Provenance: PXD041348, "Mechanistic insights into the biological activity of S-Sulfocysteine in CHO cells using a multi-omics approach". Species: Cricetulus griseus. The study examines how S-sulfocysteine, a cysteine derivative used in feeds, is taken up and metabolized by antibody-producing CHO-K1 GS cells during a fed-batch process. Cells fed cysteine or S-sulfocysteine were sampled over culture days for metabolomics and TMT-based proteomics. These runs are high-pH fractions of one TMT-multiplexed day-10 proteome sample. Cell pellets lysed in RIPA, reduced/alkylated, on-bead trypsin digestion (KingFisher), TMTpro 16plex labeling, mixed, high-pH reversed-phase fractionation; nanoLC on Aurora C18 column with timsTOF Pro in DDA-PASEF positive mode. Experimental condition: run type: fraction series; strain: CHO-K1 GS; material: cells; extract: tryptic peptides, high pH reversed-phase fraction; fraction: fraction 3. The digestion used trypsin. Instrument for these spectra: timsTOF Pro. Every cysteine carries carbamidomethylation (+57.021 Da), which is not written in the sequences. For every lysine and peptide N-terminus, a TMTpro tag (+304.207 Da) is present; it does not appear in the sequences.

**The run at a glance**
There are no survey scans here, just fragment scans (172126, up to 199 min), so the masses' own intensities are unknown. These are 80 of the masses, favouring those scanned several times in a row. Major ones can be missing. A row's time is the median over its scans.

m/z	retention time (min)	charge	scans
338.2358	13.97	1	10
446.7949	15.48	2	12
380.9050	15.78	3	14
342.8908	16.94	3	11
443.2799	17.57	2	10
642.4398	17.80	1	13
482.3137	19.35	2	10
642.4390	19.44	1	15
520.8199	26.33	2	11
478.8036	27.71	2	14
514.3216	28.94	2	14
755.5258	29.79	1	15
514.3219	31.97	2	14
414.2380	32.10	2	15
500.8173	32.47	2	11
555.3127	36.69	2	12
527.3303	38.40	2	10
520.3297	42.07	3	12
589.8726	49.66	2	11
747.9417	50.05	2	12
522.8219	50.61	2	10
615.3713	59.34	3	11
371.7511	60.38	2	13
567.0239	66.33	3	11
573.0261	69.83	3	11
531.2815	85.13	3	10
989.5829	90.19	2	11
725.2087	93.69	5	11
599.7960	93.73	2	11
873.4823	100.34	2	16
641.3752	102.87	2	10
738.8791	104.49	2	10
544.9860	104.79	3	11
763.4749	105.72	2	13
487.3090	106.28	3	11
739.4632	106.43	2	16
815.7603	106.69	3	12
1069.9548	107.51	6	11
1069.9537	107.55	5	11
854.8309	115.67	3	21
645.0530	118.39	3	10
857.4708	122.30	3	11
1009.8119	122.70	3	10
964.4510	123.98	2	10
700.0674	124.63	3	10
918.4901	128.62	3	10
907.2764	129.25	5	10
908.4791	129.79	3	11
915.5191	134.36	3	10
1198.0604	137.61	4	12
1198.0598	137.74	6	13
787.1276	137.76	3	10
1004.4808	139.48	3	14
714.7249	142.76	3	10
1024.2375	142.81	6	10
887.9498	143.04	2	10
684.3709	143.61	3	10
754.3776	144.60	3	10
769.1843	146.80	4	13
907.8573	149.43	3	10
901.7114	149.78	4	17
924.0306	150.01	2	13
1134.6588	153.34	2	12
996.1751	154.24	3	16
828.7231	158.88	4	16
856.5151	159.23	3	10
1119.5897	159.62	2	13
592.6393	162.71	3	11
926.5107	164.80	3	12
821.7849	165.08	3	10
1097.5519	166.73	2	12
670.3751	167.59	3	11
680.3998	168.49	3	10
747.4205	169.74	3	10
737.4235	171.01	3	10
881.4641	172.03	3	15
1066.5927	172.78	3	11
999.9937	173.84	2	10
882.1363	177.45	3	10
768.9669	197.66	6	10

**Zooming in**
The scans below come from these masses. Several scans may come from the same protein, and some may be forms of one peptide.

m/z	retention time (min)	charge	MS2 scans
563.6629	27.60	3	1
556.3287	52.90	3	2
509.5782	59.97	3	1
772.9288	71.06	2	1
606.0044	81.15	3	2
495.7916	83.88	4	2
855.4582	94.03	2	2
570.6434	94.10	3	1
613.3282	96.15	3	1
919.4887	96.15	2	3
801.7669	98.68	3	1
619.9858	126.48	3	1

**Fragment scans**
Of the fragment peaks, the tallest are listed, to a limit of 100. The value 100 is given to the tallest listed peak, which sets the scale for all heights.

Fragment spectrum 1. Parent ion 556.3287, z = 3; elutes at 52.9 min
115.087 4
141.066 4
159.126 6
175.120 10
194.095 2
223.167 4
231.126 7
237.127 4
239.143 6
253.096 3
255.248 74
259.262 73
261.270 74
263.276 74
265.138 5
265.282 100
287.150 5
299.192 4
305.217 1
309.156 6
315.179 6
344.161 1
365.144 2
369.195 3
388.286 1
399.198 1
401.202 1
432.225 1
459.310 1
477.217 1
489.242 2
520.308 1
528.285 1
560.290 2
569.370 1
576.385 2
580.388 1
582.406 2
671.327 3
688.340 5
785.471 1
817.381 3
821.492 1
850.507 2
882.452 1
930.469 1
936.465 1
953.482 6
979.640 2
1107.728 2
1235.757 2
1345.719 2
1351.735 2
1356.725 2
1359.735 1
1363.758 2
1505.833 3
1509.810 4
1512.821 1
Assignment: KLEQAGAADR
Probability correct: 90%
Alternative assignments: n/a
Source protein: Ig-like domain-containing protein (A0A8C2QKK7)
Assigned peaks: 175.120 y1, 432.225 y4, 489.242 y5, 688.340 y7, 817.381 y8, 930.469 y9, 979.640 b3, 1235.757 b6, 344.161 y3-NH3, 305.217 cleaved tag

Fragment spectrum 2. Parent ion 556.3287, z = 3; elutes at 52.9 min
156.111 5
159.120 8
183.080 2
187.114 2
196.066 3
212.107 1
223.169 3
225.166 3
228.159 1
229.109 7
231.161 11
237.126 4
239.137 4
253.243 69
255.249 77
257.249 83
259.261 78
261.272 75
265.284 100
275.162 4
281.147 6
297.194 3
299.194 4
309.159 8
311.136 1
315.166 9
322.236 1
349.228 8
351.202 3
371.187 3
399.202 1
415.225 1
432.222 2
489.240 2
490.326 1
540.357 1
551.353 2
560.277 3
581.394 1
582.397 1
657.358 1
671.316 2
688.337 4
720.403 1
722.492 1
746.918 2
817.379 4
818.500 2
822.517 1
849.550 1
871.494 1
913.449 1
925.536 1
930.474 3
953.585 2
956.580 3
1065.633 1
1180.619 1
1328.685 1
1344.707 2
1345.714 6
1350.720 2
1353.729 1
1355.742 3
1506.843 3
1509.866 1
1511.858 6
Same precursor as scan 1 and at about the same time. Recurring here: that scan's y4, y5, y7, y8 and y9.
Assignment: KLEQAGAADR
Probability correct: 90%
Alternative assignments: n/a
Source protein: Ig-like domain-containing protein (A0A8C2QKK7)
Assigned peaks: 432.222 y4, 489.240 y5, 560.277 y6, 688.337 y7, 817.379 y8, 930.474 y9, 490.326 b3²⁺, 671.316 y7-NH3, 913.449 y9-NH3

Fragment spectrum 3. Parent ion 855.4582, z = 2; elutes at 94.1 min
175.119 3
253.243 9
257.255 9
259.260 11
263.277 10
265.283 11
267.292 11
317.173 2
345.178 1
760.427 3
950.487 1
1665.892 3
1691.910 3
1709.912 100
Assignment: TWTAADTAAQITR
Probability correct: 60%
Alternative assignments: n/a
Source protein: Ig-like domain-containing protein (A0A8C2QKK7), if the peptide is right
Assigned peaks: 175.119 y1, 760.427 y7, 950.487 b6, 1709.912 parent

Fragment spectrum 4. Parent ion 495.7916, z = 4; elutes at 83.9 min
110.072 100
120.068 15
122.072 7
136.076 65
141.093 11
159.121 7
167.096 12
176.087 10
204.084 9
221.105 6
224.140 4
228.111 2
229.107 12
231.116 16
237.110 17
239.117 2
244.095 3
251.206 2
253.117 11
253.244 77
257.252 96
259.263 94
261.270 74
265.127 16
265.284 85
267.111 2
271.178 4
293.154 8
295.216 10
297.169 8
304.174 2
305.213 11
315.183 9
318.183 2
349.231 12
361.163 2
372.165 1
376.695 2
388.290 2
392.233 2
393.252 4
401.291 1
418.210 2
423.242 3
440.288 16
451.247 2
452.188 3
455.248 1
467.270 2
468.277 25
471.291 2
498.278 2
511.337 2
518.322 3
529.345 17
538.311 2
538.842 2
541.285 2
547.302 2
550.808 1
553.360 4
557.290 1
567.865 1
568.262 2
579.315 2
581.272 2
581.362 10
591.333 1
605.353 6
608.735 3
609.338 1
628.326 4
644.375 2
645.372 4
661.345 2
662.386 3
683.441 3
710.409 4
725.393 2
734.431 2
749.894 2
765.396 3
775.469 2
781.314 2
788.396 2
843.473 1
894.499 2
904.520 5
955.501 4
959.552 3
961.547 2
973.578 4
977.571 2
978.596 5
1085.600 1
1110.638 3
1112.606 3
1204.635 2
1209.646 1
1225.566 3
Assignment: YLEHGKDQLLR
Probability correct: 99%
Alternative assignments: n/a
Source protein: Ig-like domain-containing protein (A0A8C2QKK7)
Assigned peaks: 401.291 y3, 529.345 y4, 644.375 y5, 538.842 y6²⁺, 467.270 y9³⁺, 468.277 b1, 581.362 b2, 710.409 b3, 271.178 y2-NH3, 511.337 y4-H2O, 440.288 a1, 553.360 a2, 110.072 immonium H, 136.076 immonium Y, 305.213 cleaved tag

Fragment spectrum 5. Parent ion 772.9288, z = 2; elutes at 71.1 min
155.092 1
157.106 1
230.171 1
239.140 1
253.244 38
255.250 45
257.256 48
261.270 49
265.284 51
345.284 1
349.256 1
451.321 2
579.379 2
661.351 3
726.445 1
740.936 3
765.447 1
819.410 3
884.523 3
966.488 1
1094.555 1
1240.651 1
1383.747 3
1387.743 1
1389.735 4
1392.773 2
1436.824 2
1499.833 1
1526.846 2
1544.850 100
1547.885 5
Assignment: PSGDGTFQK
Probability correct: 75%
Alternative assignments: n/a
Source protein: Ig-like domain-containing protein (A0A8C2QKK7), if the peptide is right
Assigned peaks: 451.321 y1, 579.379 y2, 726.445 y3, 884.523 y5, 661.351 b4, 819.410 b6, 966.488 b7, 1094.555 b8

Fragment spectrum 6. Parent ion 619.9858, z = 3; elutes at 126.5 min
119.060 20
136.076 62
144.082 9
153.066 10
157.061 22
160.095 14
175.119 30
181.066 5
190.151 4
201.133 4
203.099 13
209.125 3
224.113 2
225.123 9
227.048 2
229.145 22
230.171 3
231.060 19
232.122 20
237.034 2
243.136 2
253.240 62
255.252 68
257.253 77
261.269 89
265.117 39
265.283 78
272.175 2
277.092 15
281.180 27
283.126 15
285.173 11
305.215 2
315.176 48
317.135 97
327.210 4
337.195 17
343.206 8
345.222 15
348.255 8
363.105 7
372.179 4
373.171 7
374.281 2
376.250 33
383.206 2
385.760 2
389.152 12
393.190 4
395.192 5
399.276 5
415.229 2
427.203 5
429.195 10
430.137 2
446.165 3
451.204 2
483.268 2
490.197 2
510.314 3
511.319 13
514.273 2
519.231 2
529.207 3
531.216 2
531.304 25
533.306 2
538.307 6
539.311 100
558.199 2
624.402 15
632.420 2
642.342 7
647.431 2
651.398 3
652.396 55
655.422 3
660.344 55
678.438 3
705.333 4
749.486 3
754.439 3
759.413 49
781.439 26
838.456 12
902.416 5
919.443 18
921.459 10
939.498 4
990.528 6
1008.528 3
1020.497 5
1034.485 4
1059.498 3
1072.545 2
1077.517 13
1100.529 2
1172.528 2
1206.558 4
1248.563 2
Assignment: AYLEGTCVEWLGR
Probability correct: 99%
Alternative assignments: n/a
Source protein: Ig-like domain-containing protein (A0A8C2QKK7)
Assigned peaks: 175.119 y1, 345.222 y3, 531.304 y4, 660.344 y5, 759.413 y6, 919.443 y7, 1020.497 y8, 1077.517 y9, 1206.558 y10, 376.250 b1, 539.311 b2, 652.396 b3, 781.439 b4, 838.456 b5, 939.498 b6, 327.210 y3-H2O, 514.273 y4-NH3, 642.342 y5-H2O, 902.416 y7-NH3, 1059.498 y9-H2O, 348.255 a1, 511.319 a2, 624.402 a3, 490.197 internal-TCVE, 136.076 immonium Y, 305.215 cleaved tag

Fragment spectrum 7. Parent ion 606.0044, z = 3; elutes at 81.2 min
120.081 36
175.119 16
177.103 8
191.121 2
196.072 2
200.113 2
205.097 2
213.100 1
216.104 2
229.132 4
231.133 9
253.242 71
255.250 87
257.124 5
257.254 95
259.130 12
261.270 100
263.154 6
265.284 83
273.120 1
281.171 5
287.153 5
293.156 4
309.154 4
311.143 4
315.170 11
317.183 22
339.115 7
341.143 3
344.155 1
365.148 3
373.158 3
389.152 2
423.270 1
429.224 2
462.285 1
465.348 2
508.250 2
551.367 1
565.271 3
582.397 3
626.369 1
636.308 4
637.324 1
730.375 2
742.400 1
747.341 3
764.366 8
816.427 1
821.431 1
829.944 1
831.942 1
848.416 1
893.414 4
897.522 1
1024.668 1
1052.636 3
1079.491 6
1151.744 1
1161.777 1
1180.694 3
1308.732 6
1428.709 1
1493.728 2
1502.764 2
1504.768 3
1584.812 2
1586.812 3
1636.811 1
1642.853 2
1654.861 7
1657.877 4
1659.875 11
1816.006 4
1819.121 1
Assignment: KWEQAGFADR
Probability correct: 90%
Alternative assignments: n/a
Source protein: a variant or close relative of Ig-like domain-containing protein (A0A8C2QKK7)
Assigned peaks: 175.119 y1, 508.250 y4, 565.271 y5, 636.308 y6, 764.366 y7, 893.414 y8, 1079.491 y9, 1052.636 b3, 1180.694 b4, 626.369 b5²⁺, 273.120 y2-NH3, 344.155 y3-NH3, 747.341 y7-NH3, 1816.006 parent, 120.081 immonium F

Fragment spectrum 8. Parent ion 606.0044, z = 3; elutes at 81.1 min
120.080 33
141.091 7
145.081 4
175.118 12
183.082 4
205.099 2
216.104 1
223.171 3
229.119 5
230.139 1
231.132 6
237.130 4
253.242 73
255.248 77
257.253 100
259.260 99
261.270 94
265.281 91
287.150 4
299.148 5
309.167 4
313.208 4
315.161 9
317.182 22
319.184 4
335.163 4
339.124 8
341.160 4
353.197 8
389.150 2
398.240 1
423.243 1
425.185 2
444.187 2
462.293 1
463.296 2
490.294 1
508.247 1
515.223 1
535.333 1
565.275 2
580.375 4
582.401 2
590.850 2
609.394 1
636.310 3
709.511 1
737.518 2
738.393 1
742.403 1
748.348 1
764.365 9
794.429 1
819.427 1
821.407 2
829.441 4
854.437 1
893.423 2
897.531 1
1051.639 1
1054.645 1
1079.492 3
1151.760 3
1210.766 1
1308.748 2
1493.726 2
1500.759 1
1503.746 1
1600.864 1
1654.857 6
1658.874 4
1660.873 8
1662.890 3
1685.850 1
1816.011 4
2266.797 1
The same precursor as scan 7 and at about the same time. Recurring here: that scan's y1, y4, y5, y6, y7, y8 and y9.
Assignment: KWEQAGFADR
Probability correct: 90%
Alternative assignments: n/a
Source protein: a variant or close relative of Ig-like domain-containing protein (A0A8C2QKK7)
Assigned peaks: 175.118 y1, 508.247 y4, 565.275 y5, 636.310 y6, 764.365 y7, 893.423 y8, 1079.492 y9, 737.518 b1, 462.293 b2²⁺, 590.850 b4²⁺, 1308.748 b6, 709.511 a1, 120.080 immonium F

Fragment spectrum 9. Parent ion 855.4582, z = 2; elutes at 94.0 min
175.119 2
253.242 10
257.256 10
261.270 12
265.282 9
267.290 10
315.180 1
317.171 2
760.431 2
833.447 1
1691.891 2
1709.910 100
Assignment: TWTAADTAAQITR
Probability correct: 60%
Alternative assignments: n/a
Source protein: Ig-like domain-containing protein (A0A8C2QKK7), if the peptide is right
Assigned peaks: 175.119 y1, 760.431 y7, 1709.910 parent

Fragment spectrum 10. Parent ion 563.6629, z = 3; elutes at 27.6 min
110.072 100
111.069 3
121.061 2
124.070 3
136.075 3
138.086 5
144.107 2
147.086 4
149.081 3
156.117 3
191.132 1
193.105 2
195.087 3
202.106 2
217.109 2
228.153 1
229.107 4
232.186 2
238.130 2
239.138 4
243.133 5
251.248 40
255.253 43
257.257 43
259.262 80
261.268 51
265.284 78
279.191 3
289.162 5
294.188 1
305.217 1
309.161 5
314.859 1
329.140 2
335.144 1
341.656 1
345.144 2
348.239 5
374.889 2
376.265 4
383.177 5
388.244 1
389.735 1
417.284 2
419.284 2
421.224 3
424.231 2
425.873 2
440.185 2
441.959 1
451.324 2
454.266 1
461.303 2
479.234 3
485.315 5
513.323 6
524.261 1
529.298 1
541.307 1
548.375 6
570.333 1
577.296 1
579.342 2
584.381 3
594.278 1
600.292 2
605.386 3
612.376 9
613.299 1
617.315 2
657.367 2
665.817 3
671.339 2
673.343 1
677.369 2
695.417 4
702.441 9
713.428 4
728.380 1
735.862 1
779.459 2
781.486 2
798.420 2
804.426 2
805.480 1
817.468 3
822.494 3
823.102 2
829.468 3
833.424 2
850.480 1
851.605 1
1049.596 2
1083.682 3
Assignment: AHVTHHPGPK
Probability correct: 98%
Alternative assignments: n/a
Source protein: Ig-like domain-containing protein (A0A8C2QKK7)
Assigned peaks: 451.324 y1, 548.375 y2, 605.386 y3, 702.441 y4, 657.367 y9²⁺, 612.376 b3, 713.428 b4, 850.480 b5, 822.494 y5-NH3, 695.417 b4-H2O, 485.315 a2, 584.381 a3, 110.072 immonium H

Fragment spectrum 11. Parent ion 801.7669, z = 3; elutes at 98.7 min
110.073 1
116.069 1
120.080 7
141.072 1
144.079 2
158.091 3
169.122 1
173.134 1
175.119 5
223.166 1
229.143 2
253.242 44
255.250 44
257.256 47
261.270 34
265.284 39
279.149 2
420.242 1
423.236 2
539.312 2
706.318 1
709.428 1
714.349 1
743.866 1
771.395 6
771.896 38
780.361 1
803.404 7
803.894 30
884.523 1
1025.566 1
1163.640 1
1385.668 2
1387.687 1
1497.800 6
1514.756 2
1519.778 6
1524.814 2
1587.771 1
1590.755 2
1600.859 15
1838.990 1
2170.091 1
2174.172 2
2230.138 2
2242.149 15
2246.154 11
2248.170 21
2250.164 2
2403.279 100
Assignment: MELVETRPSGDGTFQK
Probability correct: 40%
Alternative assignments: PTSARHSGVNMHRPLAPDR (15%)
Source protein: Ig-like domain-containing protein (A0A8C2QKK7), if the peptide is right
Assigned peaks, taking the likeliest candidate: 884.523 y5, 1497.800 y11, 1838.990 y14, 1163.640 b7, 1519.778 b11, 709.428 y3-NH3, 2403.279 parent, 120.080 immonium F

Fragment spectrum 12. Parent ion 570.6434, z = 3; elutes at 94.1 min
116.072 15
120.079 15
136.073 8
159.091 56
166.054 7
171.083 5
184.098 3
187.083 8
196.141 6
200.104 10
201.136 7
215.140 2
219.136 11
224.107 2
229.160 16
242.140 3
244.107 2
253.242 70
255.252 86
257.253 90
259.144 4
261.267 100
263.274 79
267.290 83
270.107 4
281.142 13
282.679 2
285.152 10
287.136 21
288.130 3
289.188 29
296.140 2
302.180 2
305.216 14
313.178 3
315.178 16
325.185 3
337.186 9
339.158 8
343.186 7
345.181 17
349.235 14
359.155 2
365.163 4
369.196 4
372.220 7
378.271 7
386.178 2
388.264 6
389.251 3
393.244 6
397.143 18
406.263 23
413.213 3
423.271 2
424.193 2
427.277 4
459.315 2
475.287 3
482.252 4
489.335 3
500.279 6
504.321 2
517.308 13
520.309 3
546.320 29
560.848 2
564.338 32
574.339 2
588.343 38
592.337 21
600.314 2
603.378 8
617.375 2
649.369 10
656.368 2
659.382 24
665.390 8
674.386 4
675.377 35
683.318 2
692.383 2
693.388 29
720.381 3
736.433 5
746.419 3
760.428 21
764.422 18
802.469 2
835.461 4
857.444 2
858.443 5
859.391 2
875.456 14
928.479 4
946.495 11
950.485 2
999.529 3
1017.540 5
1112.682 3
Assignment: TWTAADTAAQITR
Probability correct: 99%
Alternative assignments: n/a
Source protein: Ig-like domain-containing protein (A0A8C2QKK7)
Assigned peaks: 389.251 y3, 517.308 y4, 588.343 y5, 659.382 y6, 760.428 y7, 875.456 y8, 946.495 y9, 1017.540 y10, 406.263 b1, 592.337 b2, 693.388 b3, 764.422 b4, 835.461 b5, 950.485 b6, 259.144 y2-NH3, 372.220 y3-NH3, 500.279 y4-NH3, 857.444 y8-H2O, 858.443 y8-NH3, 928.479 y9-H2O, 999.529 y10-H2O, 574.339 b2-H2O, 675.377 b3-H2O, 746.419 b4-H2O, 378.271 a1, 564.338 a2, 665.390 a3, 736.433 a4, 359.155 internal-TAAD, 159.091 immonium W, 305.216 cleaved tag

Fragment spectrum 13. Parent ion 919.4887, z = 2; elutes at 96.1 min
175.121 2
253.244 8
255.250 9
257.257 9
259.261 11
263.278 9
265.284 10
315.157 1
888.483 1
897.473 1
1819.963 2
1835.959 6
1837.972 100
Assignment: TWTAADTAAQITQR
Probability correct: 60%
Alternative assignments: n/a
Source protein: a variant or close relative of Ig-like domain-containing protein (A0A8C2QKK7), if the peptide is right
Assigned peaks: 175.121 y1, 888.483 y8, 1837.972 parent

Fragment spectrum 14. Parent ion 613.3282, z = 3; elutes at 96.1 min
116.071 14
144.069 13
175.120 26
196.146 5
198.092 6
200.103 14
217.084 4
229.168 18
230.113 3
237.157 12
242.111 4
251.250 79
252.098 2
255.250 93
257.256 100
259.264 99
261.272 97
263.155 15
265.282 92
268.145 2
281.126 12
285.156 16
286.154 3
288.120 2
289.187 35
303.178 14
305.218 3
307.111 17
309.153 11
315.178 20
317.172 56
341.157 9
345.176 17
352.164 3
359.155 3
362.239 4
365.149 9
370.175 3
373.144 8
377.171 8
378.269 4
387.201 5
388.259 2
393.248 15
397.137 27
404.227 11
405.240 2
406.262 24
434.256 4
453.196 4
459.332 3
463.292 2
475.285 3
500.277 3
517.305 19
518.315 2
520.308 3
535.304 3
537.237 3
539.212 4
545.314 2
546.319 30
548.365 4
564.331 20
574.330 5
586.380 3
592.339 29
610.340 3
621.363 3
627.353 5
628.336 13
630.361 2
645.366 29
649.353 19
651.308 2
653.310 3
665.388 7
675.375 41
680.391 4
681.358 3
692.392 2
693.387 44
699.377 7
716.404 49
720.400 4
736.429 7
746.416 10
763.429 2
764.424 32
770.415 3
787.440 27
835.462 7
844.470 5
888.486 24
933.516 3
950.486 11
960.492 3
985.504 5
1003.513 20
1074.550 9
Assignment: TWTAADTAAQITQR
Probability correct: 99%
Alternative assignments: n/a
Source protein: a variant or close relative of Ig-like domain-containing protein (A0A8C2QKK7)
Assigned peaks: 175.120 y1, 303.178 y2, 404.227 y3, 517.305 y4, 645.366 y5, 716.404 y6, 787.440 y7, 888.486 y8, 1003.513 y9, 1074.550 y10, 406.262 b1, 592.339 b2, 693.387 b3, 764.424 b4, 835.462 b5, 950.486 b6, 387.201 y3-NH3, 500.277 y4-NH3, 627.353 y5-H2O, 628.336 y5-NH3, 699.377 y6-NH3, 770.415 y7-NH3, 985.504 y9-H2O, 574.330 b2-H2O, 675.375 b3-H2O, 746.416 b4-H2O, 378.269 a1, 665.388 a3, 736.429 a4, 288.120 internal-ADT, 359.155 internal-TAAD

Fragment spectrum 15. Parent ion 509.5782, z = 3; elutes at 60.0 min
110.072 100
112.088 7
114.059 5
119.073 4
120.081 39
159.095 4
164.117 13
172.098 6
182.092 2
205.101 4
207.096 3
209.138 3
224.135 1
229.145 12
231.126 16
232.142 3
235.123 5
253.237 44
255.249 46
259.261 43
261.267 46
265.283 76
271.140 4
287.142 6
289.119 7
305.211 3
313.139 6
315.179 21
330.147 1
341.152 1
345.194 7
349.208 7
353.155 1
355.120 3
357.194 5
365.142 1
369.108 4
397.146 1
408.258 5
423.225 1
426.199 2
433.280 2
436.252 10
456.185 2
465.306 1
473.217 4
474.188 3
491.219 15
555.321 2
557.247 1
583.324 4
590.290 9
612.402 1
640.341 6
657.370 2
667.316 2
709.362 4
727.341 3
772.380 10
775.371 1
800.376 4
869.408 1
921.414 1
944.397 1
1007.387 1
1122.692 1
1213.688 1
Assignment: MFGCHVGSDGR
Probability correct: 99%
Alternative assignments: n/a
Source protein: Ig-like domain-containing protein (A0A8C2QKK7)
Assigned peaks: 232.142 y2, 491.219 y5, 590.290 y6, 727.341 y7, 944.397 y9, 436.252 b1, 583.324 b2, 640.341 b3, 800.376 b4, 330.147 y3-NH3, 473.217 y5-H2O, 474.188 y5-NH3, 408.258 a1, 555.321 a2, 772.380 a4, 355.120 internal-GCH, 110.072 immonium H, 112.088 immonium R-NH3, 120.081 immonium F, 305.211 cleaved tag

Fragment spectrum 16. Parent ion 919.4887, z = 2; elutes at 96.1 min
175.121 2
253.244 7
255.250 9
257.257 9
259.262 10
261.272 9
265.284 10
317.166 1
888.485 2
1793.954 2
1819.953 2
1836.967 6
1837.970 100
Assignment: TWTAADTAAQITQR
Probability correct: 60%
Alternative assignments: n/a
Source protein: a variant or close relative of Ig-like domain-containing protein (A0A8C2QKK7), if the peptide is right
Assigned peaks: 175.121 y1, 888.485 y8, 1837.970 parent

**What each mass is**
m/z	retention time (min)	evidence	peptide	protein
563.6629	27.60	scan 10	AHVTHHPGPK	Ig-like domain-containing protein (A0A8C2QKK7)
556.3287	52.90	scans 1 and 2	KLEQAGAADR	Ig-like domain-containing protein (A0A8C2QKK7)
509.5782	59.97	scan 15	MFGCHVGSDGR	Ig-like domain-containing protein (A0A8C2QKK7)
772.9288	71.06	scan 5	PSGDGTFQK (uncertain)	Ig-like domain-containing protein (A0A8C2QKK7), if the peptide is right
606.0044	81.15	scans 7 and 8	KWEQAGFADR	a variant or close relative of Ig-like domain-containing protein (A0A8C2QKK7)
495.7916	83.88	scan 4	YLEHGKDQLLR	Ig-like domain-containing protein (A0A8C2QKK7)
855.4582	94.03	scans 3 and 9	TWTAADTAAQITR (uncertain)	Ig-like domain-containing protein (A0A8C2QKK7), if the peptide is right
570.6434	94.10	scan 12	TWTAADTAAQITR	Ig-like domain-containing protein (A0A8C2QKK7)
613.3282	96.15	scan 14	TWTAADTAAQITQR	a variant or close relative of Ig-like domain-containing protein (A0A8C2QKK7)
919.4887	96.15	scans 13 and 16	TWTAADTAAQITQR (uncertain)	a variant or close relative of Ig-like domain-containing protein (A0A8C2QKK7), if the peptide is right
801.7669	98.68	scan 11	MELVETRPSGDGTFQK (only a guess)	Ig-like domain-containing protein (A0A8C2QKK7), if the peptide is right
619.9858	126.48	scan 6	AYLEGTCVEWLGR	Ig-like domain-containing protein (A0A8C2QKK7)

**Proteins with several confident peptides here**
- Scans 1, 2, 4, 6, 7, 8, 10, 12, 14 and 15: 8 peptides of Ig-like domain-containing protein (A0A8C2QKK7) or of its close relatives. Scans 3, 5, 9, 11, 13 and 16 may belong here too.